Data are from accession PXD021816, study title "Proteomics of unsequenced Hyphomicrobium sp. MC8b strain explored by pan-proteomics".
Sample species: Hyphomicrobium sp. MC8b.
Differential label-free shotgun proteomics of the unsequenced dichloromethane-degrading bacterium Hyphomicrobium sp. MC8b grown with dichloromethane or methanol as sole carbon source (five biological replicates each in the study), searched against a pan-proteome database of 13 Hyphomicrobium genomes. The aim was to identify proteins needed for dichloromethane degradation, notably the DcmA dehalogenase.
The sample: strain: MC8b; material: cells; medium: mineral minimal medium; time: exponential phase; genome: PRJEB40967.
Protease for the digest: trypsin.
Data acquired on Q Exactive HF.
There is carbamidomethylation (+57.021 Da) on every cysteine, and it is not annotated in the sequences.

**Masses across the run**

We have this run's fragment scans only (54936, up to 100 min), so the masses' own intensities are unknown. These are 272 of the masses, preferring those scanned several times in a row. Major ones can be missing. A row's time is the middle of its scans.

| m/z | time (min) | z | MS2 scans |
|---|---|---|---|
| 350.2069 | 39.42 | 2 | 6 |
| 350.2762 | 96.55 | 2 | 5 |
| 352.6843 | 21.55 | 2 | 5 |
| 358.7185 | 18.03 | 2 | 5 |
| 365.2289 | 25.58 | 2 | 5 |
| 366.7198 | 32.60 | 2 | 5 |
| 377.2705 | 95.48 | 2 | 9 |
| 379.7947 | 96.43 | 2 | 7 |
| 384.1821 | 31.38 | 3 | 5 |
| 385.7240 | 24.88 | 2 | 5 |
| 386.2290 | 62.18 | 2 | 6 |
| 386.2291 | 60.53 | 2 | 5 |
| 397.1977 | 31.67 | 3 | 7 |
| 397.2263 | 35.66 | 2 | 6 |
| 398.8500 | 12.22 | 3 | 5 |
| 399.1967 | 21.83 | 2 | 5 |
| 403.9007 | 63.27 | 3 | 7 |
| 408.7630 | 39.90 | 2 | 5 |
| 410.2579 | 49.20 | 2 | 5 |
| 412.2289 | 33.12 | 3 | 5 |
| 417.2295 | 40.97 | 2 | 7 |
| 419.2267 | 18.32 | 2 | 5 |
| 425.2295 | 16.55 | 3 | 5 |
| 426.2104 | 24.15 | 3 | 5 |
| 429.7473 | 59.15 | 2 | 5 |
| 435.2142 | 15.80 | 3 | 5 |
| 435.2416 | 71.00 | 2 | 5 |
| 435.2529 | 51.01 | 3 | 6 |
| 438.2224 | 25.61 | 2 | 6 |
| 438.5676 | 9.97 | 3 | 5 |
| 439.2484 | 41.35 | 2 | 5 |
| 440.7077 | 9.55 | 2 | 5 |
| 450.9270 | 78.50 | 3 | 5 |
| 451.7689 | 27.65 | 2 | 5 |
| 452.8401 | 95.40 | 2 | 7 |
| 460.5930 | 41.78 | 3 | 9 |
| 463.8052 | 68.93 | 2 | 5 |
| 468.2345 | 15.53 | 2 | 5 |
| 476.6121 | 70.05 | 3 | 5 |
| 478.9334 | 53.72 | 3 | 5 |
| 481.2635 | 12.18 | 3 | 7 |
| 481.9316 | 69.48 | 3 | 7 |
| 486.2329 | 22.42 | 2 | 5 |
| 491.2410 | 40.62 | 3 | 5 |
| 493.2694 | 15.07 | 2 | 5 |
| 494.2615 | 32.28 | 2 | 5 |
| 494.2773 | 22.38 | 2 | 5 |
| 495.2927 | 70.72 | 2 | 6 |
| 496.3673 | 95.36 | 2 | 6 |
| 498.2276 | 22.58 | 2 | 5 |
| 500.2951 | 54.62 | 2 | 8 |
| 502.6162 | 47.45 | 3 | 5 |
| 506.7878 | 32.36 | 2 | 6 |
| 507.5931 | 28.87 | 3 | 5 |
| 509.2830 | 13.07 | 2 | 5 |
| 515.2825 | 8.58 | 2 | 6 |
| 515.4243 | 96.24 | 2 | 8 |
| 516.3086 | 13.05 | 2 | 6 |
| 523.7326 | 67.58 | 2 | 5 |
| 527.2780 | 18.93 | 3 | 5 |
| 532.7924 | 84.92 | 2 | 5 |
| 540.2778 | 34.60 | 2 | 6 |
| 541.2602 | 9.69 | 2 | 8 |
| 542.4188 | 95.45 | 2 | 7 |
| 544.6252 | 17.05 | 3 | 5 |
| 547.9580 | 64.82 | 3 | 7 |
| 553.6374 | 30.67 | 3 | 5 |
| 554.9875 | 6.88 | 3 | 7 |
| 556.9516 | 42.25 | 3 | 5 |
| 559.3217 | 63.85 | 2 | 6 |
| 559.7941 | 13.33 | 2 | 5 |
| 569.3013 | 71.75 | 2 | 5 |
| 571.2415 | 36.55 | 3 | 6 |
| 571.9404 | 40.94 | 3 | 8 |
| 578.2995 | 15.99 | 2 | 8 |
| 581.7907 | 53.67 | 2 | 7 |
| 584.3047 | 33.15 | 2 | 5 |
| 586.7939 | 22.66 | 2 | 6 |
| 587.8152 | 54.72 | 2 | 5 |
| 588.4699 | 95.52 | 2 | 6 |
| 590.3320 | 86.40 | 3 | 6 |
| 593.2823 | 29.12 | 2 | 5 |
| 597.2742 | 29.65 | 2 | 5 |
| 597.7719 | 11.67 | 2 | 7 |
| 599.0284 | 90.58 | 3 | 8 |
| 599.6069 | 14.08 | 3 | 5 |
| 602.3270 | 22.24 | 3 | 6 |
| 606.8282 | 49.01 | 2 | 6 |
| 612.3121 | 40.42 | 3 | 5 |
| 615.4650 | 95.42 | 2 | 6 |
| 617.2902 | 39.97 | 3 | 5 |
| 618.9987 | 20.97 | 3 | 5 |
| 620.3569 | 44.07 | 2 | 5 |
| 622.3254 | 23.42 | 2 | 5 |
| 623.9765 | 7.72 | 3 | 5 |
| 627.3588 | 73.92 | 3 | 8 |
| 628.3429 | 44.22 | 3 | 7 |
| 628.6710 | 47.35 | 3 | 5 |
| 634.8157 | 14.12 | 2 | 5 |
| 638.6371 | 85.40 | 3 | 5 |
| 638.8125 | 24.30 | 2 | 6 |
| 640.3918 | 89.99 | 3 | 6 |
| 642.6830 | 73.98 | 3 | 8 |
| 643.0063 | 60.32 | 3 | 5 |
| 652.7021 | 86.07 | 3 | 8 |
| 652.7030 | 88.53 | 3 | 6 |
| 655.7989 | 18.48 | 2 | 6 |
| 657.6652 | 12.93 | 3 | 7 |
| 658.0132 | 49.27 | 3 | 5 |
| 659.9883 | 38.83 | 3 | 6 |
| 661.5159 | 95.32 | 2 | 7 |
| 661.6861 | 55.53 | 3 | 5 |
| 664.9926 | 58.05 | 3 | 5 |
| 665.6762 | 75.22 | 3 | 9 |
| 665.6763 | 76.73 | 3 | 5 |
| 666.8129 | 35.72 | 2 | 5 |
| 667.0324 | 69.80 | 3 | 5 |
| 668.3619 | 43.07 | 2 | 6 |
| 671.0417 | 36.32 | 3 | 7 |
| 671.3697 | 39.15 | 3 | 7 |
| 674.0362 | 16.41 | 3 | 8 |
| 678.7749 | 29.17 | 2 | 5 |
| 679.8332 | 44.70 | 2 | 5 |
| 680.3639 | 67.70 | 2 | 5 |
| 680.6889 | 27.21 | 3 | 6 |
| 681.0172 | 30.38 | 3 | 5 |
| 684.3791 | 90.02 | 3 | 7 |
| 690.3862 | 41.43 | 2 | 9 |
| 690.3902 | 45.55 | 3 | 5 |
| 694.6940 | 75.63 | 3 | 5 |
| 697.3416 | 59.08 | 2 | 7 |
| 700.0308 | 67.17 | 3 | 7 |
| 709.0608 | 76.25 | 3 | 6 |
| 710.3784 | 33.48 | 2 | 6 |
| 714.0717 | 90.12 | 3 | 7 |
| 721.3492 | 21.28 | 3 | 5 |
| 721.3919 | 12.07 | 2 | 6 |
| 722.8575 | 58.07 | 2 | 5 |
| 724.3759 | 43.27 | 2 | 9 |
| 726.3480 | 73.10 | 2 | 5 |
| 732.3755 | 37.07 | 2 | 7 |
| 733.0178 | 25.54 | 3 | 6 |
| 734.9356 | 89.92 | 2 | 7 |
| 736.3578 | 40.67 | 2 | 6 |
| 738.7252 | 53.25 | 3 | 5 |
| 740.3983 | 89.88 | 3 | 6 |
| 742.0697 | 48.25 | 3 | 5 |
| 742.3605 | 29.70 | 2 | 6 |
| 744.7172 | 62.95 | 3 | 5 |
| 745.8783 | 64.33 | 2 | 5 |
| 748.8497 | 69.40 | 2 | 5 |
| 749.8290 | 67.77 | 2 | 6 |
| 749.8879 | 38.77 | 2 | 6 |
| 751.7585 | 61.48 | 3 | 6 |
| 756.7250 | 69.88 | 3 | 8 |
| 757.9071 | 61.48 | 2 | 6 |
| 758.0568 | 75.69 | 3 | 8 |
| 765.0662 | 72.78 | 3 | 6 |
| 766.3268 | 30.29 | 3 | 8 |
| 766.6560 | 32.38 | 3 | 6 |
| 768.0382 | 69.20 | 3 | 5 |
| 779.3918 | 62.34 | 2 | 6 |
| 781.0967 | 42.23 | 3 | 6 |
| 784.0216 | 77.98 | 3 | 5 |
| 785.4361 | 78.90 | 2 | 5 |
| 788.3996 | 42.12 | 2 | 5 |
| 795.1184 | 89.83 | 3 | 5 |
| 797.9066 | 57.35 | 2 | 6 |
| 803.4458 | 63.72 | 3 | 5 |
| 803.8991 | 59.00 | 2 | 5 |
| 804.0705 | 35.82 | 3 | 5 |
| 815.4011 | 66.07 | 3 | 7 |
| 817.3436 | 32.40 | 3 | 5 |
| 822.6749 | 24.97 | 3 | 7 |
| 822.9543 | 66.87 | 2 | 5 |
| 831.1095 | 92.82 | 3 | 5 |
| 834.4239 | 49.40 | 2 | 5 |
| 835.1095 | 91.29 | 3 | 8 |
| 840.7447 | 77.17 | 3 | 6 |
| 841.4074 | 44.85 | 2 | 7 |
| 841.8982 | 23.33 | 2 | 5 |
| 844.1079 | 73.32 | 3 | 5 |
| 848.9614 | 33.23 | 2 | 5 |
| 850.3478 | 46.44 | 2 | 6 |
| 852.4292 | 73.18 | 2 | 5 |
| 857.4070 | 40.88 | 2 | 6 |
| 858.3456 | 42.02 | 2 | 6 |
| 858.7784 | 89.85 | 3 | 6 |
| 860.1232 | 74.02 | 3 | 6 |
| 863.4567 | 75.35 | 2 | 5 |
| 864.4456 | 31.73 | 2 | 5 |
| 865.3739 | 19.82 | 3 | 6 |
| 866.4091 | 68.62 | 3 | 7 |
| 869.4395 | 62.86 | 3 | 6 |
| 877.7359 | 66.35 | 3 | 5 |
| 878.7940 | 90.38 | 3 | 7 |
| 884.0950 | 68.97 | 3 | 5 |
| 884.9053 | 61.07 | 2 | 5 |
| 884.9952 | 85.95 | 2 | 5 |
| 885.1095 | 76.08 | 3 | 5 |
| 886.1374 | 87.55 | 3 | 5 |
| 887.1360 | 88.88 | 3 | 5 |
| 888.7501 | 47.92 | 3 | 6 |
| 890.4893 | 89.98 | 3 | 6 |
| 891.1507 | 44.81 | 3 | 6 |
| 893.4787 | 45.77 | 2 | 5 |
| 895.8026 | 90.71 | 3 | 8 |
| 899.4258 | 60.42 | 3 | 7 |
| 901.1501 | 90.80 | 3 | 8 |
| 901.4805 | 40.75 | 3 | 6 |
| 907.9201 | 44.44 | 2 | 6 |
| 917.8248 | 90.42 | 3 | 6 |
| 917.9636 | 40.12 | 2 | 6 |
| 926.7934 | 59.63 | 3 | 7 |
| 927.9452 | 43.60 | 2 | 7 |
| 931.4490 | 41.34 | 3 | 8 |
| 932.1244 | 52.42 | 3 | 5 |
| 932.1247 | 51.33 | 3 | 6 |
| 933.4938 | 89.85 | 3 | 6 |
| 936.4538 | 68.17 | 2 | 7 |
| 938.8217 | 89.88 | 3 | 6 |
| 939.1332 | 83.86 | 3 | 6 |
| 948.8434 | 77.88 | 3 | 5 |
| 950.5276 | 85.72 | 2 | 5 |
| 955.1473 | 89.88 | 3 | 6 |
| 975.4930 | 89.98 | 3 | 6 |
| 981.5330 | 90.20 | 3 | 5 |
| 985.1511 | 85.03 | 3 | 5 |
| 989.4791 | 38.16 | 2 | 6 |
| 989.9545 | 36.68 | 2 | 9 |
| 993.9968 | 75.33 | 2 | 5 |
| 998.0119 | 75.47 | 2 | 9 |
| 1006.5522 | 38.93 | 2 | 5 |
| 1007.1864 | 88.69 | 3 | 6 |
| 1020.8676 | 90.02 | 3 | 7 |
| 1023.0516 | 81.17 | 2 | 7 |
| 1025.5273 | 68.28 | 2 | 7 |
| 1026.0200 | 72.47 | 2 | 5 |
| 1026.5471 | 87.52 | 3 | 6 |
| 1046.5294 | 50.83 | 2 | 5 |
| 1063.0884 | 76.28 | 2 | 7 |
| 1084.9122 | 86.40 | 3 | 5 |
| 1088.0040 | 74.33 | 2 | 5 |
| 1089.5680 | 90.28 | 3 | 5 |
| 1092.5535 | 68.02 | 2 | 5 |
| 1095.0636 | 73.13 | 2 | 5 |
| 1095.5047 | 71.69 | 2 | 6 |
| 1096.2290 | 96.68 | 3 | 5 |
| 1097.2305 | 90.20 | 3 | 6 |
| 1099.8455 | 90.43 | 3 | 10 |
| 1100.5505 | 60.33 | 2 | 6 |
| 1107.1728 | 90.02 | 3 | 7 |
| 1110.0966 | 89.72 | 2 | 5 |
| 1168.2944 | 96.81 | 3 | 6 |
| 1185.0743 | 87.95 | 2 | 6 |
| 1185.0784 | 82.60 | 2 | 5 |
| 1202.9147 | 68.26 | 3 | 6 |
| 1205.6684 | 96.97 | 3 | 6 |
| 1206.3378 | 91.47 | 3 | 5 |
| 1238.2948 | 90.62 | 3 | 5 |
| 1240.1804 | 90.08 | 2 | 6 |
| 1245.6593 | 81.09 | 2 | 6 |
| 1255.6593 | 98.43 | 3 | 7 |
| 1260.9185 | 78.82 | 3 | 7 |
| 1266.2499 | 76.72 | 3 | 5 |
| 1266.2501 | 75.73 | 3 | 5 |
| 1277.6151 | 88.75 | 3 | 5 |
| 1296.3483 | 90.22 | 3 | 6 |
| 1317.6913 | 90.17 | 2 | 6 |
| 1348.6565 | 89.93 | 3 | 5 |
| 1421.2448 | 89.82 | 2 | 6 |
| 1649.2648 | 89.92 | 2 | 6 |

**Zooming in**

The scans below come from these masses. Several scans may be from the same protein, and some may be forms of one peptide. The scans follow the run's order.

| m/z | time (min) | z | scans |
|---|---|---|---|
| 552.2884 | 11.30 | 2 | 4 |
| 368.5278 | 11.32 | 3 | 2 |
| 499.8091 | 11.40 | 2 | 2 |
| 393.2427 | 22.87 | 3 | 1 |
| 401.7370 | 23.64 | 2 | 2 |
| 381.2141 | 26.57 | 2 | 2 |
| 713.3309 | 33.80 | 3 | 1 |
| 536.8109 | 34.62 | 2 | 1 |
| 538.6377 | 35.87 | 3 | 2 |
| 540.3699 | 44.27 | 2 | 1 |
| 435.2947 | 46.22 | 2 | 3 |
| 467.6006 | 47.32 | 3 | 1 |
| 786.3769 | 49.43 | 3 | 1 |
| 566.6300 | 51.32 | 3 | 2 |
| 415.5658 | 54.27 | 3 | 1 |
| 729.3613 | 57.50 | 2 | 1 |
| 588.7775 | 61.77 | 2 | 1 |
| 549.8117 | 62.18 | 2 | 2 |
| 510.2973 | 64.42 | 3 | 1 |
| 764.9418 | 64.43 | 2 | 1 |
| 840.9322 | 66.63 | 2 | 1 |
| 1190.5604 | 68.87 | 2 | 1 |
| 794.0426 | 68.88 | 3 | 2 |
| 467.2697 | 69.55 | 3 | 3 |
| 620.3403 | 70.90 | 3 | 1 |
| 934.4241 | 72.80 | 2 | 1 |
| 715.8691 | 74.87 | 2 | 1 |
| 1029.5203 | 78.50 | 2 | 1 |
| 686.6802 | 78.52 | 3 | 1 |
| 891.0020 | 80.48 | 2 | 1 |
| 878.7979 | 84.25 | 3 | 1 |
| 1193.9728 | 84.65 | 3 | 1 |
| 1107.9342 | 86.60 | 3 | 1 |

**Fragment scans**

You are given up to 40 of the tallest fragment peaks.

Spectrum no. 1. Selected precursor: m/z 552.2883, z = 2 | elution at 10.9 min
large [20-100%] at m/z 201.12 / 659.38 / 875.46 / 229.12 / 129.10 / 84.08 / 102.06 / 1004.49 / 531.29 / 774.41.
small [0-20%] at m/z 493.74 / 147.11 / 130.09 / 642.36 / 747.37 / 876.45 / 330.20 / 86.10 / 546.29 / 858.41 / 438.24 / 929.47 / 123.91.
Peak assignments:
147.11  y1
546.29  y4
659.38  y5
330.20  y5 2+
774.41  y6
875.46  y7
438.24  y7 2+
1004.49  y8
229.12  b2
129.10  y1-H2O
130.09  y1-NH3
642.36  y5-NH3
493.74  y8-H2O 2+
201.12  a2
84.08  immonium K-NH3
86.10  immonium L/I
102.06  immonium E
Potential peptides:
1) VETDLRNEK (confidence 99%)
Protein: Threonine--tRNA ligase (thrS, A0A1I7NWN7, Hyphomicrobium facile)

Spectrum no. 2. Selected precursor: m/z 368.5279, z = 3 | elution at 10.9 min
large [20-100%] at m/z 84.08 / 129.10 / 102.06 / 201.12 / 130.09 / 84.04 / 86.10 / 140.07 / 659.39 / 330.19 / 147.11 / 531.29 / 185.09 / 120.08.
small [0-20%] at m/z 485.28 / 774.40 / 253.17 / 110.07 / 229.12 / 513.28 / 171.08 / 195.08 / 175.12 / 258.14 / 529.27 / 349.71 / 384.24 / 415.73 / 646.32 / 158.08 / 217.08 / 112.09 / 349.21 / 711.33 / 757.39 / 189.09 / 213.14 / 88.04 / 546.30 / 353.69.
The same neutral mass as scan 1, in a different charge state and at about the same time. Shared peaks include that scan's b2, y1, y4, y5, y5 2+ and y6.
Peak assignments:
147.11  y1
546.30  y4
659.39  y5
330.19  y5 2+
774.40  y6
229.12  b2
129.10  y1-H2O
130.09  y1-NH3
258.14  y2-H2O
529.27  y4-NH3
757.39  y6-NH3
201.12  a2
384.24  int. LRN
513.28  int. LRNE
84.04  immonium E-H2O
84.08  immonium K-NH3
86.10  immonium L/I
88.04  immonium D
102.06  immonium E
112.09  immonium R-NH3
Potential peptides:
1) VETDLRNEK (confidence 99%)
Protein: Threonine--tRNA ligase (thrS, A0A1I7NWN7, Hyphomicrobium facile)

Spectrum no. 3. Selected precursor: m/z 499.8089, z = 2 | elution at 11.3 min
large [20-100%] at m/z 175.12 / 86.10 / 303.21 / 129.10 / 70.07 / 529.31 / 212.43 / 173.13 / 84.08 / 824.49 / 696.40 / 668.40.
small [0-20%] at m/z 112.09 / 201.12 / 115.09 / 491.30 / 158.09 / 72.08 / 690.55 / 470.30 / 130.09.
Peak assignments:
175.12  y1
303.21  y2
529.31  y4
201.12  b2
470.30  b4
696.40  b6
824.49  b7
158.09  y1-NH3
173.13  a2
491.30  parent-NH3 2+
70.07  immonium P
84.08  immonium K-NH3
86.10  immonium L/I
112.09  immonium R-NH3
Potential peptides:
1) LSLRPEKR (confidence 95%)
Protein: a variant or close relative of Threonine--tRNA ligase (thrS, A0A1I7NWN7, Hyphomicrobium facile)

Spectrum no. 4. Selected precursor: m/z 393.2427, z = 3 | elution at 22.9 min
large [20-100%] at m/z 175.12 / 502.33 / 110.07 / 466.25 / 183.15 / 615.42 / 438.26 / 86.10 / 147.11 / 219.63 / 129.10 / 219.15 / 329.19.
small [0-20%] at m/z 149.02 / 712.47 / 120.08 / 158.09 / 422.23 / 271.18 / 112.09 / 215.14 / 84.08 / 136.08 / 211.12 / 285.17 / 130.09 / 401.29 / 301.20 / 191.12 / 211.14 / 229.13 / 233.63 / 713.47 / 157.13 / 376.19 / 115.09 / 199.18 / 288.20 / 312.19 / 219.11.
Peak assignments:
175.12  y1
288.20  y2
401.29  y3
502.33  y4
615.42  y5
712.47  y6
329.19  b3
466.25  b4
233.63  b4 2+
158.09  y1-NH3
271.18  y2-NH3
211.12  b2-NH3
301.20  a3
438.26  a4
183.15  int. PL-CO
211.14  int. PL
215.14  int. LT
312.19  int. PLT
86.10  immonium L/I
110.07  immonium H
112.09  immonium R-NH3
Potential peptides:
1) RATHPLTLLR (confidence 99%)
Protein: Nodulation protein E (SAMN04488557_4115, A0A1I7NWP3, Hyphomicrobium facile)

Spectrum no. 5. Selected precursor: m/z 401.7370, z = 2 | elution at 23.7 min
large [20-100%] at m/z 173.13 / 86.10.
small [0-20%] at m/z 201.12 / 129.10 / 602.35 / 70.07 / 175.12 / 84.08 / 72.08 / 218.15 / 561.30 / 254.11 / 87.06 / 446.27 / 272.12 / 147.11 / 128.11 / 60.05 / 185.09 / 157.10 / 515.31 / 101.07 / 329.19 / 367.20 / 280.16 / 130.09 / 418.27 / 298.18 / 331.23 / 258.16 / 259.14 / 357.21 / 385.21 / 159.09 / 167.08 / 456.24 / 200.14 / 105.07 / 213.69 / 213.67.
Peak assignments:
147.11  y1
218.15  y2
331.23  y3
418.27  y4
515.31  y5
258.16  y5 2+
602.35  y6
201.12  b2
385.21  b4
129.10  y1-H2O
130.09  y1-NH3
200.14  y2-H2O
367.20  b4-H2O
60.05  a1
173.13  a2
357.21  a4
157.10  int. SP-CO
167.08  int. SP-H2O
185.09  int. SP
254.11  int. SPS-H2O
272.12  int. SPS
280.16  int. ISP-H2O
298.18  int. ISP
70.07  immonium P
84.08  immonium K-NH3
86.10  immonium L/I
Potential peptides:
1) SISPSLAK (confidence 99%)
Protein: Threonine--tRNA ligase (thrS, A0A1I7NWN7, Hyphomicrobium facile)

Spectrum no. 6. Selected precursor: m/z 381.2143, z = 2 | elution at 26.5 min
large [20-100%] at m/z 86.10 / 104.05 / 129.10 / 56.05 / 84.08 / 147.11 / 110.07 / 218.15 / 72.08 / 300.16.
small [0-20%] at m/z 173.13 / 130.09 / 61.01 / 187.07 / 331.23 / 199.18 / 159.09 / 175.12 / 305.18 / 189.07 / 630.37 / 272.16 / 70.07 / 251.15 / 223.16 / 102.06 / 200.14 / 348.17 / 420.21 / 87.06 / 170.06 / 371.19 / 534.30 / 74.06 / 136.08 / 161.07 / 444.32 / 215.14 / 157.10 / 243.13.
Peak assignments:
147.11  y1
218.15  y2
331.23  y3
444.32  y4
189.07  b2
129.10  y1-H2O
130.09  y1-NH3
200.14  y2-H2O
161.07  a2
187.07  int. GE
215.14  int. EI-CO
243.13  int. EI
300.16  int. GEI
84.08  immonium K-NH3
86.10  immonium L/I
102.06  immonium E
104.05  immonium M
Potential peptides:
1) MGEIIAK (confidence 99%)
Protein: Threonine--tRNA ligase (thrS, A0A1I7NWN7, Hyphomicrobium facile)

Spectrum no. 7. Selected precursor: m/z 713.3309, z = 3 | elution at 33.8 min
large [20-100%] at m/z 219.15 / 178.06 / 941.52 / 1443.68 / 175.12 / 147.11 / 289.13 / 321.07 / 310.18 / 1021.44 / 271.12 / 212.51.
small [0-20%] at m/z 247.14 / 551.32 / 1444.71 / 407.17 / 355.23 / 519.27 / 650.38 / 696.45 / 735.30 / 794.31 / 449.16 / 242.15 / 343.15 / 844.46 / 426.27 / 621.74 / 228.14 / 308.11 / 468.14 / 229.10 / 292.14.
Peak assignments:
147.11  y1
310.18  y2
551.32  y4
844.46  y7
941.52  y8
1443.68  y12
247.14  b2
407.17  b3
219.15  a2
228.14  int. VQ
229.10  int. PM
242.15  int. QI
289.13  int. CK
292.14  int. PGH
308.11  int. FC
321.07  int. CC
449.16  int. CCK
519.27  int. PGHVQ
Potential peptides:
1) VFCCKPMNCPGHVQIYK (confidence 99%)
Protein: Threonine--tRNA ligase (thrS, A0A1I7NWN7, Hyphomicrobium facile)

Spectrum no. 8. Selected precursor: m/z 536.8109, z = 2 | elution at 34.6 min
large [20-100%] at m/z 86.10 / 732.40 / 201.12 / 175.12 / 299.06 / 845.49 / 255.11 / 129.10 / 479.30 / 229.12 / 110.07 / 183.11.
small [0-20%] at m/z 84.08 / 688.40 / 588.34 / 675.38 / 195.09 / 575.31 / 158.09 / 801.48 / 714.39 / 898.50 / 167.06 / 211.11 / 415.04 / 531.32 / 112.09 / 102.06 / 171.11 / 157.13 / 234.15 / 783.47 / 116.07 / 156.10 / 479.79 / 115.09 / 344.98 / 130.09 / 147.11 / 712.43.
Peak assignments:
175.12  y1
575.31  y5
688.40  y6
801.48  y7
479.30  y8 2+
712.43  b6
783.47  b7
898.50  b8
158.09  y1-NH3
255.11  b2-NH3
86.10  immonium L/I
112.09  immonium R-NH3
Potential peptides:
1) DRIITLADR (confidence 99%)
Protein: Nodulation protein E (SAMN04488557_4115, A0A1I7NWP3, Hyphomicrobium facile)
Likely interfering peptide: EVIGSGGSVIR (2+, m/z 537.30): b2 229.12, y5 531.32, y6 588.34, y8 732.40, y9 845.49

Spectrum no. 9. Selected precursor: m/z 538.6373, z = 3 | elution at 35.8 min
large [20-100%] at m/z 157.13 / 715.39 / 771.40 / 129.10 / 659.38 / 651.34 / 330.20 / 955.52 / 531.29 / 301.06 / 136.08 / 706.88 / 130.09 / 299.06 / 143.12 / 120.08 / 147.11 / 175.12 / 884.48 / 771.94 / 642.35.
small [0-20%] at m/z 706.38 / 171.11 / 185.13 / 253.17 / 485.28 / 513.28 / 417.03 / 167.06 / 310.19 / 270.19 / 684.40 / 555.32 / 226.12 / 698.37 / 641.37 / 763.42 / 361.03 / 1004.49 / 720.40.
Relative to scan 1, the neutral mass is about 510.33 Da heavier. Recurring here: that scan's y1, y5, y5 2+ and y8.
Peak assignments:
147.11  y1
659.38  y5
330.20  y5 2+
1004.49  y8
715.39  y12 2+
771.94  y13 2+
185.13  b2
955.52  b9
129.10  y1-H2O
130.09  y1-NH3
641.37  y5-H2O
642.35  y5-NH3
706.38  y12-H2O 2+
706.88  y12-NH3 2+
763.42  y13-NH3 2+
157.13  a2
143.12  int. LG-CO
171.11  int. LG
270.19  int. LR
513.28  int. LRNE
Potential peptides:
1) ALGLRVETDLRNEK (confidence 90%)
Protein: a variant or close relative of Threonine--tRNA ligase (thrS, A0A1I7NWN7, Hyphomicrobium facile)

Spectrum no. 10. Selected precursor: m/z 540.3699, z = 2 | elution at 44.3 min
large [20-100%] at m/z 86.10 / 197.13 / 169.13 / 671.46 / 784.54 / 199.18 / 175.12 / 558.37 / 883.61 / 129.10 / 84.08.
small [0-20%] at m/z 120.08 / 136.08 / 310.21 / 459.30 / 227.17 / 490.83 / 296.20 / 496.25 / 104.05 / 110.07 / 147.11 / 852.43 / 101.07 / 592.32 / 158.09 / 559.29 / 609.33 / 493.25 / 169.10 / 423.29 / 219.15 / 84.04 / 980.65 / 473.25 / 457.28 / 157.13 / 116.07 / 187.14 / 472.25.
Peak assignments:
175.12  y1
459.30  y4
558.37  y5
671.46  y6
784.54  y7
883.61  y8
980.65  y9
490.83  y9 2+
197.13  b2
296.20  b3
158.09  y1-NH3
169.13  a2
199.18  int. LL-CO
227.17  int. LL
310.21  int. PVL
423.29  int. PVLL
84.08  immonium K-NH3
86.10  immonium L/I
Potential peptides:
1) VPVLLVVGKR (confidence 99%)
Protein: a variant or close relative of Threonine--tRNA ligase (thrS, A0A1I7NWN7, Hyphomicrobium facile)

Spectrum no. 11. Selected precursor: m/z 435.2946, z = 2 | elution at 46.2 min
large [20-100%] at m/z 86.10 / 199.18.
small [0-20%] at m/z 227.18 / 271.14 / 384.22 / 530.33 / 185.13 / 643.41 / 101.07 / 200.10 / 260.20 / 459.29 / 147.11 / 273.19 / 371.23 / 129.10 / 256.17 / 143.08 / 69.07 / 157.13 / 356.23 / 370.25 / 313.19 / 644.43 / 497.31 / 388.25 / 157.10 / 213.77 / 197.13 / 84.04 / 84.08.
Peak assignments:
147.11  y1
260.20  y2
388.25  y3
459.29  y4
530.33  y5
643.41  y6
227.18  b2
129.10  y1-H2O
370.25  y3-H2O
371.23  y3-NH3
199.18  a2
143.08  int. AA
157.13  int. IA-CO
185.13  int. IA
200.10  int. AQ
256.17  int. IAA
271.14  int. AAQ
313.19  int. AQI
384.22  int. IAAQ
84.04  immonium Q-NH3
84.08  immonium K-NH3
86.10  immonium L/I
101.07  immonium Q
Potential peptides:
1) ILIAAQIK (confidence 99%)
Protein: Nodulation protein E (SAMN04488557_4115, A0A1I7NWP3, Hyphomicrobium facile)

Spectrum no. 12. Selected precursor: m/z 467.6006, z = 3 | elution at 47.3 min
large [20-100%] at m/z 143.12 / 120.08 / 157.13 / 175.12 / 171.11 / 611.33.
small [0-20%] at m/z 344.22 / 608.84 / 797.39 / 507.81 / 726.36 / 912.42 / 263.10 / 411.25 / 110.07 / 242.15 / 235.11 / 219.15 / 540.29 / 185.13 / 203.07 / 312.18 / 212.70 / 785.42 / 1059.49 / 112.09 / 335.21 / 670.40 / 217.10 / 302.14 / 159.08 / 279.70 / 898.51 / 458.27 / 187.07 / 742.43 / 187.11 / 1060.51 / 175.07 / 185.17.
Peak assignments:
175.12  y1
279.70  y4 2+
344.22  y5 2+
458.27  y7 2+
507.81  y8 2+
608.84  y10 2+
185.13  b2
670.40  y5-NH3
335.21  y5-H2O 2+
785.42  y6-NH3
898.51  y7-NH3
157.13  a2
302.14  int. SDV
112.09  immonium R-NH3
Potential peptides:
1) ALSDVLDEVKRR (confidence 99%)
Protein: Threonine--tRNA ligase (thrS, A0A1I7NWN7, Hyphomicrobium facile)

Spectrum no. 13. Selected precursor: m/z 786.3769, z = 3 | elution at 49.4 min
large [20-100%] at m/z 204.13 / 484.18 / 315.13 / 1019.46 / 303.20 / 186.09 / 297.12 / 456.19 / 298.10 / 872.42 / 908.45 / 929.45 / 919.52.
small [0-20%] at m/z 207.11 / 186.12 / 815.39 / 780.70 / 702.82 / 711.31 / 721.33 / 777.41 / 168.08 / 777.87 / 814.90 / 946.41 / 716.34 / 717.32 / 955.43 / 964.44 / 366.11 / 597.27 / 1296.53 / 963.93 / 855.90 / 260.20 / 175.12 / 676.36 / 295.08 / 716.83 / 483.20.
Peak assignments:
204.13  y2
303.20  y3
676.36  y7
777.41  y8
908.45  y9
814.90  y15 2+
872.42  y16 2+
186.09  b2
315.13  b3
963.93  b17 2+
186.12  y2-H2O
168.08  b2-H2O
297.12  b3-H2O
298.10  b3-NH3
483.20  b4-H2O
484.18  b4-NH3
711.31  b6-H2O
716.34  b12-H2O 2+
716.83  b12-NH3 2+
1019.46  b18-NH3 2+
780.70  parent-NH3 3+
Potential peptides:
1) QGEWLDLCRGPHMTSTGQVGK (confidence 99%)
Protein: Threonine--tRNA ligase (thrS, A0A1I7NWN7, Hyphomicrobium facile)

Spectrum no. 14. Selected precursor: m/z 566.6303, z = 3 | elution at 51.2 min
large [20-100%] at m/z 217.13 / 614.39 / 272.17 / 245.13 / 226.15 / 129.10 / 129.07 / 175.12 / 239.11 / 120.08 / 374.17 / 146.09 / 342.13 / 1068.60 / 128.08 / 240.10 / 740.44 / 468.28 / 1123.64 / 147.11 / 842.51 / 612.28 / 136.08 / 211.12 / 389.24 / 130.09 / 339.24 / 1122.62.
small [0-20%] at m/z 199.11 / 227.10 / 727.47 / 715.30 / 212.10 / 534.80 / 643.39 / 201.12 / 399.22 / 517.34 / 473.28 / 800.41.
Peak assignments:
147.11  y1
389.24  y3
517.34  y4
614.39  y5
727.47  y6
842.51  y7
1068.60  y9
534.80  y9 2+
129.10  y1-H2O
130.09  y1-NH3
239.11  b2-H2O
240.10  b2-NH3
612.28  b5-H2O
339.24  int. IPK
342.13  int. PED
374.17  int. PFE
468.28  int. PKIE
120.08  immonium F
Potential peptides:
1) QQPFEPEDIPKIEK (confidence 99%)
Protein: a variant or close relative of Threonine--tRNA ligase (thrS, A0A1I7NWN7, Hyphomicrobium facile)

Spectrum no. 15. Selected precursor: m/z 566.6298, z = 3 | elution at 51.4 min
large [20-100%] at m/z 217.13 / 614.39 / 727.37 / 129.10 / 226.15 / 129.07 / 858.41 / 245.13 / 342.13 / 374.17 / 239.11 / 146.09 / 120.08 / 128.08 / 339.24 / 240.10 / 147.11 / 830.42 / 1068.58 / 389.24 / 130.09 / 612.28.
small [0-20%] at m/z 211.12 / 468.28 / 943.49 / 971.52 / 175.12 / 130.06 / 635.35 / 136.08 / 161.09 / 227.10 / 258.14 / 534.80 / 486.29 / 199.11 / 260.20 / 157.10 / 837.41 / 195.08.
Same precursor as scan 14 and at about the same time. The peaks in common include that scan's y1, y3, y5, y9 and y9 2+.
Peak assignments:
147.11  y1
389.24  y3
614.39  y5
1068.58  y9
534.80  y9 2+
129.10  y1-H2O
130.09  y1-NH3
258.14  y2-H2O
239.11  b2-H2O
240.10  b2-NH3
612.28  b5-H2O
339.24  int. IPK
342.13  int. PED
374.17  int. PFE
468.28  int. PKIE
120.08  immonium F
Potential peptides:
1) QQPFEPEDIPKIEK (confidence 90%)
Protein: a variant or close relative of Threonine--tRNA ligase (thrS, A0A1I7NWN7, Hyphomicrobium facile)

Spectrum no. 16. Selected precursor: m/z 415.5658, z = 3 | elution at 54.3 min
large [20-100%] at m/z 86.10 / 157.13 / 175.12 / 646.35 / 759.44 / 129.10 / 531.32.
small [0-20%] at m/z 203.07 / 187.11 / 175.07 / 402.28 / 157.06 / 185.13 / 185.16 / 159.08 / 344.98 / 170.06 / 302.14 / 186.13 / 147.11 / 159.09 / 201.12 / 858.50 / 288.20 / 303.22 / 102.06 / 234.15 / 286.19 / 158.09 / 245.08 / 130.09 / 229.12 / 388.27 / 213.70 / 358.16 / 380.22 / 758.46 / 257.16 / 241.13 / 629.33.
Relative to scan 12, this peptide measures about 156.10 Da lighter. Shared peaks include scan 12's b2 and y1. Moved by the same mass, divided by the ion's charge: that scan's y7 2+ to 380.22 (y6 2+ here).
Peak assignments:
175.12  y1
303.22  y2
402.28  y3
531.32  y4
646.35  y5
759.44  y6
380.22  y6 2+
858.50  y7
185.13  b2
158.09  y1-NH3
286.19  y2-NH3
257.16  y4-H2O 2+
629.33  y5-NH3
157.13  a2
175.07  int. SD-CO
201.12  int. LS
203.07  int. SD
229.12  int. LD
245.08  int. DE
302.14  int. SDV
358.16  int. LDE
86.10  immonium L/I
102.06  immonium E
Potential peptides:
1) ALSDVLDEVKR (confidence 99%)
Protein: Threonine--tRNA ligase (thrS, A0A1I7NWN7, Hyphomicrobium facile)

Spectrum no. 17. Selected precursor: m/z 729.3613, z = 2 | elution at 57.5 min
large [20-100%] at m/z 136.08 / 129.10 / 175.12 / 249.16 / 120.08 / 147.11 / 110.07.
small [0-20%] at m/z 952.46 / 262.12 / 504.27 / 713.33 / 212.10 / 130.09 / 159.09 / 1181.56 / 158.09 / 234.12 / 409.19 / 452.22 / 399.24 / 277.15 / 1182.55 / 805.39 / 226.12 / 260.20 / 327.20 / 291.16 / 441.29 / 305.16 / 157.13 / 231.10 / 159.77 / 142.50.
Peak assignments:
147.11  y1
260.20  y2
504.27  y4
805.39  y7
952.46  y8
1181.56  y11
277.15  b2
129.10  y1-H2O
130.09  y1-NH3
249.16  a2
231.10  int. TE
120.08  immonium F
136.08  immonium Y
Potential peptides:
1) IYGTAFATEDELK (confidence 90%)
Protein: Threonine--tRNA ligase (thrS, A0A1I7NWN7, Hyphomicrobium facile)

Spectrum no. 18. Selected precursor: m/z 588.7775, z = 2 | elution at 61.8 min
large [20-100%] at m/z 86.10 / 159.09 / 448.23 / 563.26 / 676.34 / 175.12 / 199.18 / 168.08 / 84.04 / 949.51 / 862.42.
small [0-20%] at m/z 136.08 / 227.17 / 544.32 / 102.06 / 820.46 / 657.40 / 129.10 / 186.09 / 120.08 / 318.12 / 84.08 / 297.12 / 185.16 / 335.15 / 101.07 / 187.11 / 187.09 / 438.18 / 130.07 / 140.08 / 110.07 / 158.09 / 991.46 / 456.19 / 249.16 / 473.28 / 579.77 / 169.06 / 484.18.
Peak assignments:
175.12  y1
335.15  y2
448.23  y3
563.26  y4
676.34  y5
862.42  y6
991.46  y7
186.09  b2
318.12  y2-NH3
168.08  b2-H2O
169.06  b2-NH3
297.12  b3-H2O
484.18  b4-NH3
101.07  a1
158.09  a2
579.77  parent-H2O 2+
84.04  immonium E-H2O
86.10  immonium L/I
102.06  immonium E
159.09  immonium W
Potential peptides:
1) QGEWLDLCR (confidence 99%)
Protein: Threonine--tRNA ligase (thrS, A0A1I7NWN7, Hyphomicrobium facile)
Likely interfering peptide: ILEYLAVQAR (2+, m/z 588.34): b2 227.17, y4 473.28, y5 544.32, y6 657.40, y7 820.46, y8 949.51

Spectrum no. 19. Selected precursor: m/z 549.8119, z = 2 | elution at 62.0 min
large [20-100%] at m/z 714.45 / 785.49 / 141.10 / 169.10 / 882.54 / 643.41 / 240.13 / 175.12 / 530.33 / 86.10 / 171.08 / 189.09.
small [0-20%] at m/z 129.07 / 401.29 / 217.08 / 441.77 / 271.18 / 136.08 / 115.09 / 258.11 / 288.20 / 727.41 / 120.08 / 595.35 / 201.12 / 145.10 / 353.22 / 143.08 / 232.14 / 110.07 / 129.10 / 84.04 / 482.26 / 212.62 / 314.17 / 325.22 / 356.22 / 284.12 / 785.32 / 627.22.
Peak assignments:
175.12  y1
288.20  y2
401.29  y3
530.33  y4
643.41  y5
714.45  y6
785.49  y7
882.54  y8
441.77  y8 2+
217.08  b2
271.18  y2-NH3
189.09  a2
115.09  int. AA-CO
141.10  int. PA-CO
143.08  int. AA
169.10  int. PA
240.13  int. PAA
284.12  int. DPA
314.17  int. ALE
353.22  int. PAAL
356.22  int. LEL
482.26  int. PAALE
595.35  int. PAALEL
84.04  immonium E-H2O
86.10  immonium L/I
Potential peptides:
1) TDPAALELIR (confidence 99%)
Protein: Threonine--tRNA ligase (thrS, A0A1I7NWN7, Hyphomicrobium facile)

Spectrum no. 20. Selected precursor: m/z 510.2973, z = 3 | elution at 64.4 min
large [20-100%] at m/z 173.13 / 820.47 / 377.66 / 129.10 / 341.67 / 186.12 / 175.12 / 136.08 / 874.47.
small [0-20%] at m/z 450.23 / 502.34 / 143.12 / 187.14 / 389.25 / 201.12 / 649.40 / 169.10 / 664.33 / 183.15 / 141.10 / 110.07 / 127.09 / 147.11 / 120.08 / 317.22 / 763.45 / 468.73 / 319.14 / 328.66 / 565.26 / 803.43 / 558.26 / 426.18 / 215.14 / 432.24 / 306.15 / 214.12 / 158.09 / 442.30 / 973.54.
Peak assignments:
147.11  y1
317.22  y3
664.33  y6
874.47  y8
973.54  y9
214.12  b2
129.10  y1-H2O
186.12  a2
Potential peptides:
1) NVTIKVPLTMDGLK (confidence 90%)
Protein: Probable transaldolase (tal, N0BBE3, Hyphomicrobium denitrificans)

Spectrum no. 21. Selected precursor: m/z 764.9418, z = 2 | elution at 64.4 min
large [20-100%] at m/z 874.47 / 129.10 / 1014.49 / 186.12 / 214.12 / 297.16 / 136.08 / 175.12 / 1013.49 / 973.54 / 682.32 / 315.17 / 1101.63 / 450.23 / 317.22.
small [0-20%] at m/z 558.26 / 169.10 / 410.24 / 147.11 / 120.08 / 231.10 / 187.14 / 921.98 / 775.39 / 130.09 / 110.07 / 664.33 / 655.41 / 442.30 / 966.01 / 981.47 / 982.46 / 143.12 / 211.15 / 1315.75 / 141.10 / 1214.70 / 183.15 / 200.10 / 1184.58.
The same neutral mass as scan 20, at another charge and at about the same time. Recurring here: scan 20's b2, y1, y3, y6, y8 and y9.
Peak assignments:
147.11  y1
317.22  y3
664.33  y6
874.47  y8
973.54  y9
1101.63  y10
1214.70  y11
1315.75  y12
214.12  b2
315.17  b3
655.41  b6
129.10  y1-H2O
130.09  y1-NH3
297.16  b3-H2O
410.24  b4-H2O
186.12  a2
183.15  int. PL-CO
211.15  int. PL
442.30  int. VTIK
558.26  int. PLTMD
Potential peptides:
1) NVTIKVPLTMDGLK (confidence 99%)
Protein: Probable transaldolase (tal, N0BBE3, Hyphomicrobium denitrificans)

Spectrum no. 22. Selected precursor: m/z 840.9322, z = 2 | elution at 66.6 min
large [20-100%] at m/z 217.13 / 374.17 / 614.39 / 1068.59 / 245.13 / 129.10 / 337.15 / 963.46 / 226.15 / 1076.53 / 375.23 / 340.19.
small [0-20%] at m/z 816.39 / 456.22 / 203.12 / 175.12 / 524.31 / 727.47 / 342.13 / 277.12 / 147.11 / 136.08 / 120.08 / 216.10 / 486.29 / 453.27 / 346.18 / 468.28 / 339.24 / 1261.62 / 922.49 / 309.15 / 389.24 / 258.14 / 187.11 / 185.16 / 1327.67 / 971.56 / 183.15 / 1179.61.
Against scan 15, this peptide measures about 17.02 Da lighter. Shared peaks include that scan's y1, y3, y5 and y9.
Peak assignments:
147.11  y1
389.24  y3
614.39  y5
727.47  y6
1068.59  y9
337.15  b3
129.10  y1-H2O
258.14  y2-H2O
1179.61  y10-H2O
1327.67  y11-NH3
309.15  a3
339.24  int. IPK
342.13  int. PED
374.17  int. PFE
468.28  int. PKIE
120.08  immonium F
Potential peptides:
1) (pyro)-QQPFEPEDIPKIEK (confidence 99%)
Protein: a variant or close relative of Threonine--tRNA ligase (thrS, A0A1I7NWN7, Hyphomicrobium facile)

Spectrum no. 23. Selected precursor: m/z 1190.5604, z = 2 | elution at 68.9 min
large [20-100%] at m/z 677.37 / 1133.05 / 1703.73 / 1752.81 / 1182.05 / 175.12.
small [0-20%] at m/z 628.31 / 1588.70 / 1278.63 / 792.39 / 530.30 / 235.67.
Peak assignments:
175.12  y1
530.30  y5
677.37  y6
792.39  y7
1278.63  y12
1752.81  y15
1133.05  y20 2+
628.31  b6
1588.70  b14
1703.73  b15
1182.05  parent-NH3 2+
Potential peptides:
1) DAIGRDWQCGTTQVDFNLAGR (confidence 90%)
Protein: Threonine--tRNA ligase (thrS, A0A1I7NWN7, Hyphomicrobium facile)

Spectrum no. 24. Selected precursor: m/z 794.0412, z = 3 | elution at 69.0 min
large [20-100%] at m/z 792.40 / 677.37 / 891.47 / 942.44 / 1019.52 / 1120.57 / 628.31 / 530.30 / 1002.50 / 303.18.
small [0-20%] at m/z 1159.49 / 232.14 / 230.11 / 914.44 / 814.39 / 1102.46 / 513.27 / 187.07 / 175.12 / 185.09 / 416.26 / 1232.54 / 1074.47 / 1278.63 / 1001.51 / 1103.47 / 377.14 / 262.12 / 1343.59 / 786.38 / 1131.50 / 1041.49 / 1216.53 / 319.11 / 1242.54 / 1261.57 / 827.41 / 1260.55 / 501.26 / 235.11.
Same neutral mass as scan 23, at another charge and at about the same time. Recurring here: that scan's b6, y1, y5, y6, y7 and y12.
Peak assignments:
175.12  y1
232.14  y2
303.18  y3
416.26  y4
530.30  y5
677.37  y6
792.40  y7
891.47  y8
1019.52  y9
1120.57  y10
1278.63  y12
187.07  b2
513.27  b5
628.31  b6
814.39  b7
942.44  b8
1159.49  b10
1260.55  b11
1001.51  y9-H2O
1002.50  y9-NH3
501.26  y9-H2O 2+
1242.54  b11-H2O
1343.59  b12-H2O
786.38  a7
1131.50  a10
1232.54  a11
230.11  int. TQ
262.12  int. FN
319.11  int. CGT
377.14  int. DFN
Potential peptides:
1) DAIGRDWQCGTTQVDFNLAGR (confidence 99%)
Protein: Threonine--tRNA ligase (thrS, A0A1I7NWN7, Hyphomicrobium facile)

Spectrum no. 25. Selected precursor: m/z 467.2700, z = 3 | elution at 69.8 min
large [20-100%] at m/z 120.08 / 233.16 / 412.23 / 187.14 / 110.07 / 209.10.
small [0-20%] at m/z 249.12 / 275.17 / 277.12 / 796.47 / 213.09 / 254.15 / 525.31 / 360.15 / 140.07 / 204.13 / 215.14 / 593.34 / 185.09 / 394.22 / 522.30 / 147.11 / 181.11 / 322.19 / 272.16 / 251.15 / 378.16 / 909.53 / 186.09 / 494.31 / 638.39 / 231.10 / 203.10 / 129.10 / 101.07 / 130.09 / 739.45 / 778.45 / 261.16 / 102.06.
Peak assignments:
147.11  y1
204.13  y2
275.17  y3
412.23  y4
525.31  y5
638.39  y6
129.10  y1-H2O
130.09  y1-NH3
394.22  y4-H2O
322.19  int. IHA
102.06  immonium E
110.07  immonium H
Potential peptides:
1) IYETLAALIHAGK (confidence 95%)

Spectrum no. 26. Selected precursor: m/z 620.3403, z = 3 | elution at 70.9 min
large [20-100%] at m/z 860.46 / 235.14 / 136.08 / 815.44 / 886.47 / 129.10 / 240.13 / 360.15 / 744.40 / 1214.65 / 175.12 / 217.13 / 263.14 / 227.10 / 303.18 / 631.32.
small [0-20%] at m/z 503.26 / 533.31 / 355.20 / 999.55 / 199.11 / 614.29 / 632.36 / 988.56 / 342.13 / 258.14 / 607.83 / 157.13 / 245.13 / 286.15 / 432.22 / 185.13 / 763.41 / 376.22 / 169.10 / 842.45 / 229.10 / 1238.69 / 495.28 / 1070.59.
Peak assignments:
175.12  y1
303.18  y2
432.22  y3
503.26  y4
631.32  y5
744.40  y6
815.44  y7
886.47  y8
999.55  y9
1070.59  y10
1238.69  y12
263.14  b2
376.22  b3
286.15  y2-NH3
614.29  y5-NH3
245.13  b2-H2O
235.14  a2
157.13  int. IA-CO
169.10  int. PA
185.13  int. IA
240.13  int. PAA
136.08  immonium Y
Potential peptides:
1) YVIASSPAALAALQAEQR (confidence 99%)
Protein: TIGR02300 family protein (SAMN04488557_0378, A0A1I7MUX9, Hyphomicrobium facile)

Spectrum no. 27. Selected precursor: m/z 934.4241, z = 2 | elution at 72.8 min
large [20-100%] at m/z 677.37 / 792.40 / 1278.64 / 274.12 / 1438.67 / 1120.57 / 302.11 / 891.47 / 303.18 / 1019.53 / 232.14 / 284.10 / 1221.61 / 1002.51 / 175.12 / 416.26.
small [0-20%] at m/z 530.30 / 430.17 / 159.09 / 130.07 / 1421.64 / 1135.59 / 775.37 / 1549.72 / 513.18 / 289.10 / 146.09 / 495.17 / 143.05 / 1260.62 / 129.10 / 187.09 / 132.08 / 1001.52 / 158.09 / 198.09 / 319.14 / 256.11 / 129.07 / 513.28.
Compared with scan 24, this peptide measures about 512.27 Da lighter. Shared peaks include that scan's y4, y5, y6, y7, y8, y9, y10 and y12. Moved by the same mass: that scan's b7 to 302.11 (b2 here), b8 to 430.17 (b3 here).
Peak assignments:
175.12  y1
232.14  y2
303.18  y3
416.26  y4
530.30  y5
677.37  y6
792.40  y7
891.47  y8
1019.53  y9
1120.57  y10
1221.61  y11
1278.64  y12
1438.67  y13
302.11  b2
430.17  b3
158.09  y1-NH3
513.28  y5-NH3
775.37  y7-NH3
1001.52  y9-H2O
1260.62  y12-H2O
1421.64  y13-NH3
284.10  b2-H2O
274.12  a2
129.07  int. AG
289.10  int. QC
159.09  immonium W
Potential peptides:
1) DWQCGTTQVDFNLAGR (confidence 99%)
Protein: Threonine--tRNA ligase (thrS, A0A1I7NWN7, Hyphomicrobium facile)

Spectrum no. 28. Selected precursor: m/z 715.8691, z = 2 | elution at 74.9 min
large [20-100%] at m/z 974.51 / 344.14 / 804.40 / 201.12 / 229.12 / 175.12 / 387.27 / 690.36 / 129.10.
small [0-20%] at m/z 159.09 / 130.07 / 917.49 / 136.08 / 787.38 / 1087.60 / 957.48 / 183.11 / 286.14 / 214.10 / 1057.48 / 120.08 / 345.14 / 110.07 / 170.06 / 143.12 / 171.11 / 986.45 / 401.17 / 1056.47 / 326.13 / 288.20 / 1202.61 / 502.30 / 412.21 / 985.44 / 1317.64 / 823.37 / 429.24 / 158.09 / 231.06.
Peak assignments:
175.12  y1
288.20  y2
387.27  y3
502.30  y4
690.36  y6
804.40  y7
917.49  y8
974.51  y9
1087.60  y10
1202.61  y11
1317.64  y12
229.12  b2
344.14  b3
158.09  y1-NH3
787.38  y7-NH3
957.48  y9-NH3
326.13  b3-H2O
201.12  a2
143.12  int. IG-CO
171.11  int. IG
231.06  int. DD
286.14  int. DIG
401.17  int. DDIG
Potential peptides:
1) LDDIGLNGMDVIR (confidence 99%)
Protein: Probable transaldolase (tal, N0BBE3, Hyphomicrobium denitrificans)

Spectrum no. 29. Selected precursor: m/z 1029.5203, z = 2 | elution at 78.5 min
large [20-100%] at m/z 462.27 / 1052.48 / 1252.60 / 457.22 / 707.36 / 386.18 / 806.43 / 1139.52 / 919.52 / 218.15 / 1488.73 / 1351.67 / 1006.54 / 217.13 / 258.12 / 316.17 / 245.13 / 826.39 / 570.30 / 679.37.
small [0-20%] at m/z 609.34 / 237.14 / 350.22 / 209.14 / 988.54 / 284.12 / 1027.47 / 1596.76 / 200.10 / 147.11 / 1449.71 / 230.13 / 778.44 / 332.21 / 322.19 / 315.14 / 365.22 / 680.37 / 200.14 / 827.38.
Peak assignments:
147.11  y1
218.15  y2
365.22  y3
462.27  y4
609.34  y5
826.39  y7
1052.48  y9
1139.52  y10
1252.60  y11
1351.67  y12
1488.73  y13
258.12  b2
386.18  b3
457.22  b4
570.30  b5
707.36  b6
806.43  b7
919.52  b8
1006.54  b9
1449.71  b13
1596.76  b14
200.14  y2-H2O
988.54  b9-H2O
230.13  a2
679.37  a6
200.10  int. QA
209.14  int. HV-CO
217.13  int. FP-CO
237.14  int. HV
245.13  int. FP
284.12  int. PEG
315.14  int. WQ
316.17  int. PFA
322.19  int. ALH
350.22  int. LHV
Potential peptides:
1) AWQALHVLSPEGCFPFAK (confidence 99%)
Protein: Nodulation protein E (SAMN04488557_4115, A0A1I7NWP3, Hyphomicrobium facile)

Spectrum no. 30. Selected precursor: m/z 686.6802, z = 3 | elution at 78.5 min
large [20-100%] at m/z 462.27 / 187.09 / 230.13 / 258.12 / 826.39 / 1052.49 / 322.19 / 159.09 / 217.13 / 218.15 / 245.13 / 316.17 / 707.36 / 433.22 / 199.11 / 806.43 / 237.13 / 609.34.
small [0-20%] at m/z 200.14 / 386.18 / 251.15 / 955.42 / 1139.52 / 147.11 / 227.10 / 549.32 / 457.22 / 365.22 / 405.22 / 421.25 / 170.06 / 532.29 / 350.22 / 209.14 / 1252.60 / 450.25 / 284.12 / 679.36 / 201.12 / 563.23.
The same neutral mass as scan 29, in a different charge state and at about the same time. The peaks in common include that scan's y2, y3, y4, y5, y7, y9, y10 and y11.
Peak assignments:
147.11  y1
218.15  y2
365.22  y3
462.27  y4
609.34  y5
826.39  y7
955.42  y8
1052.49  y9
1139.52  y10
1252.60  y11
258.12  b2
386.18  b3
457.22  b4
707.36  b6
806.43  b7
200.14  y2-H2O
201.12  y2-NH3
230.13  a2
679.36  a6
199.11  int. PE-CO
209.14  int. HV-CO
217.13  int. FP-CO
227.10  int. PE
237.13  int. HV
245.13  int. FP
251.15  int. LH
284.12  int. PEG
316.17  int. PFA
322.19  int. ALH
350.22  int. LHV
421.25  int. ALHV
450.25  int. QALH
159.09  immonium W
Potential peptides:
1) AWQALHVLSPEGCFPFAK (confidence 99%)
Protein: Nodulation protein E (SAMN04488557_4115, A0A1I7NWP3, Hyphomicrobium facile)

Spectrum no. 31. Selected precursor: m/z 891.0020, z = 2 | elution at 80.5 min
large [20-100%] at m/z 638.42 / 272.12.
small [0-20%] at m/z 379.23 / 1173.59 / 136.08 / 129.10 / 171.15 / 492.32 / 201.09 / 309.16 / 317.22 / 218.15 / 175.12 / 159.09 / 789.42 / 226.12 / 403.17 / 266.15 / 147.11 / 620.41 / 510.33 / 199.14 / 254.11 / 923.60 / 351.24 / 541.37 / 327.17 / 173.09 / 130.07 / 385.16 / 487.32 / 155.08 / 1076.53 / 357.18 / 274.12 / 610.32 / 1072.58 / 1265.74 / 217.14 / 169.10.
Peak assignments:
147.11  y1
541.37  y5
638.42  y6
923.60  y9
1265.74  y13
201.09  b2
272.12  b3
403.17  b4
129.10  y1-H2O
254.11  b3-H2O
385.16  b4-H2O
173.09  a2
169.10  int. PA
266.15  int. PPA
274.12  int. AAM
357.18  int. IGAD
379.23  int. IPPA
492.32  int. PPAIL
Potential peptides:
1) EAAMIGADVATIPPAILK (confidence 90%)
Protein: Probable transaldolase (tal, N0BBE3, Hyphomicrobium denitrificans)

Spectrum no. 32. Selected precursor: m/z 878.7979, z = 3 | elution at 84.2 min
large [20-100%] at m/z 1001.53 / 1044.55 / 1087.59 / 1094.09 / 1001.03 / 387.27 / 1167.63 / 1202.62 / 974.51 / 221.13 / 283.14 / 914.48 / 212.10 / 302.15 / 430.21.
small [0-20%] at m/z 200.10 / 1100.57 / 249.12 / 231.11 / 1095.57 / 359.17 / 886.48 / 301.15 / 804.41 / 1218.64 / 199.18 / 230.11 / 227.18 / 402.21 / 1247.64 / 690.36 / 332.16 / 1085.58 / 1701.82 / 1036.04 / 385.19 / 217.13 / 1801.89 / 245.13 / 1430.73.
Compared with scan 28, this peptide measures about 1203.65 Da heavier. Recurring here: scan 28's y3, y6, y7, y9, y10 and y11.
Peak assignments:
387.27  y3
690.36  y6
804.41  y7
974.51  y9
1087.59  y10
1202.62  y11
1430.73  y13
1001.03  y18 2+
1044.55  y19 2+
1094.09  y20 2+
1167.63  y21 2+
200.10  b3
301.15  b4
1001.53  b20 2+
1036.04  y19-NH3 2+
283.14  b4-H2O
430.21  b5-H2O
212.10  int. GAT-H2O
217.13  int. PF-CO
221.13  int. TF-CO
230.11  int. GAT
231.11  int. TF-H2O
245.13  int. PF
249.12  int. TF
332.16  int. SPF
Potential peptides:
1) AGATFVSPFIGRLDDIGLNGMDVIR (confidence 99%)
Protein: Probable transaldolase (tal, N0BBE3, Hyphomicrobium denitrificans)

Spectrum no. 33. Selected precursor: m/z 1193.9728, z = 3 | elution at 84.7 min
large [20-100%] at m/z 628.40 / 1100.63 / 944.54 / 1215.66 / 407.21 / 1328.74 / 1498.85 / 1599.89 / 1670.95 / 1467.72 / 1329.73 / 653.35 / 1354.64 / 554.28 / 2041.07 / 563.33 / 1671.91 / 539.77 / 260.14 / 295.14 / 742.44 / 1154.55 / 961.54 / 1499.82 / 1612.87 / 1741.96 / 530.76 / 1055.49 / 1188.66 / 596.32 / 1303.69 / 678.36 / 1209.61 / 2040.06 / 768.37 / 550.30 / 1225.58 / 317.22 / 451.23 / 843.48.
Peak assignments:
317.22  y3
628.40  y6
742.44  y7
843.48  y8
944.54  y9
1100.63  y11
1215.66  y12
1328.74  y13
1498.85  y15
1599.89  y16
1670.95  y17
1741.96  y18
260.14  b2
407.21  b3
554.28  b4
653.35  b5
768.37  b6
1055.49  b9
1154.55  b10
1225.58  b11
1354.64  b12
1467.72  b13
295.14  int. FF
Potential peptides:
1) MKFFVDTADVAEIKELAATGLLDGVTTNPTLVAK selected as M+1 (confidence 99%)
Protein: Probable transaldolase (tal, N0BBE3, Hyphomicrobium denitrificans)

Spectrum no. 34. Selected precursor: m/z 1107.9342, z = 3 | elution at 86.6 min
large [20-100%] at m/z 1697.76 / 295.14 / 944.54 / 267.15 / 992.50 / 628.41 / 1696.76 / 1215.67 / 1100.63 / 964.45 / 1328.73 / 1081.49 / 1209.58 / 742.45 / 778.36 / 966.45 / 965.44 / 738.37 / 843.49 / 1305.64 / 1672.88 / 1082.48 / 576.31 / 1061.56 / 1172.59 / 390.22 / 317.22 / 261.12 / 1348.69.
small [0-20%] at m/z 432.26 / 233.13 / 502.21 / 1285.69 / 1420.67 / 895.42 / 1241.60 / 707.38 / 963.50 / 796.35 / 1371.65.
Peak assignments:
317.22  y3
628.41  y6
742.45  y7
843.49  y8
944.54  y9
1100.63  y11
1215.67  y12
1328.73  y13
295.14  b2
796.35  b7
895.42  b8
966.45  b9
267.15  a2
Potential peptides:
1) FFVDTADVAEIKELAATGLLDGVTTNPTLVAK selected as M+2 (confidence 90%)
Protein: Probable transaldolase (tal, N0BBE3, Hyphomicrobium denitrificans)

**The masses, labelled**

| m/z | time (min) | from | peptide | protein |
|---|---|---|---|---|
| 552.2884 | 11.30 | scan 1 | VETDLRNEK | thrS |
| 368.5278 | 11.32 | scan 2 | VETDLRNEK | thrS |
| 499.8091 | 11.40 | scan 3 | LSLRPEKR | a variant or close relative of thrS |
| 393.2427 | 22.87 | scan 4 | RATHPLTLLR | Nodulation protein E (A0A1I7NWP3) |
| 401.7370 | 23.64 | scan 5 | SISPSLAK | thrS |
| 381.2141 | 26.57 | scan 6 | MGEIIAK | thrS |
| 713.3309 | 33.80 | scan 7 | VFCCKPMNCPGHVQIYK | thrS |
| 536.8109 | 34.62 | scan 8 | DRIITLADR | Nodulation protein E (A0A1I7NWP3) |
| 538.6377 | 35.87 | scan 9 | ALGLRVETDLRNEK | a variant or close relative of thrS |
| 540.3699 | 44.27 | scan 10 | VPVLLVVGKR | a variant or close relative of thrS |
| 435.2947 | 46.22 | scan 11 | ILIAAQIK | Nodulation protein E (A0A1I7NWP3) |
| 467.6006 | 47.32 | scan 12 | ALSDVLDEVKRR | thrS |
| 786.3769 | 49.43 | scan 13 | QGEWLDLCRGPHMTSTGQVGK | thrS |
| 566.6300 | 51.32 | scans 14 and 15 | QQPFEPEDIPKIEK | a variant or close relative of thrS |
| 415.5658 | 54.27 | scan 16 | ALSDVLDEVKR | thrS |
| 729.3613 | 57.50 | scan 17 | IYGTAFATEDELK | thrS |
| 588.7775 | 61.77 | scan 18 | QGEWLDLCR | thrS |
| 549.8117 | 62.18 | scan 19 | TDPAALELIR | thrS |
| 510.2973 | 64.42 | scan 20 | NVTIKVPLTMDGLK | tal |
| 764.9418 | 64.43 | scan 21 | NVTIKVPLTMDGLK | tal |
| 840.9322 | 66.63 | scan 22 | (pyro)-QQPFEPEDIPKIEK | a variant or close relative of thrS |
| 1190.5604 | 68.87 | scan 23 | DAIGRDWQCGTTQVDFNLAGR | thrS |
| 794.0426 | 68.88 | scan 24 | DAIGRDWQCGTTQVDFNLAGR | thrS |
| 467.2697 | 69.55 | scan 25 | IYETLAALIHAGK | - |
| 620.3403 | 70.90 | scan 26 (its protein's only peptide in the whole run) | YVIASSPAALAALQAEQR | TIGR02300 family protein (A0A1I7MUX9) (rests on one peptide) |
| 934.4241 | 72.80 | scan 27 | DWQCGTTQVDFNLAGR | thrS |
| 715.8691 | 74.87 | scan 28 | LDDIGLNGMDVIR | tal |
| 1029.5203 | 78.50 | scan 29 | AWQALHVLSPEGCFPFAK | Nodulation protein E (A0A1I7NWP3) |
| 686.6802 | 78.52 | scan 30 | AWQALHVLSPEGCFPFAK | Nodulation protein E (A0A1I7NWP3) |
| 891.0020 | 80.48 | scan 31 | EAAMIGADVATIPPAILK | tal |
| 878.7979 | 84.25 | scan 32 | AGATFVSPFIGRLDDIGLNGMDVIR | tal |
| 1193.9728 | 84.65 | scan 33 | MKFFVDTADVAEIKELAATGLLDGVTTNPTLVAK selected as M+1 | tal |
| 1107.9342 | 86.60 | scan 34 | FFVDTADVAEIKELAATGLLDGVTTNPTLVAK selected as M+2 | tal |

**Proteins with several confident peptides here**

- Scans 1, 2, 3, 5, 6, 7, 9, 10, 12, 13, 14, 15, 16, 17, 18, 19, 22, 23, 24 and 27: 16 peptides of Threonine--tRNA ligase (thrS, A0A1I7NWN7, Hyphomicrobium facile) or of its close relatives.
- Scans 4, 8, 11, 29 and 30: 4 peptides of Nodulation protein E (SAMN04488557_4115, A0A1I7NWP3, Hyphomicrobium facile). These scans cover residues 52-59, 73-81, 136-145 and 210-227 of its 413 residues.
- Scans 20, 21, 28, 31, 32, 33 and 34: 6 peptides of Probable transaldolase (tal, N0BBE3, Hyphomicrobium denitrificans). These scans cover residues 1-34, 79-92, 121-145 and 174-191 of its 218 residues.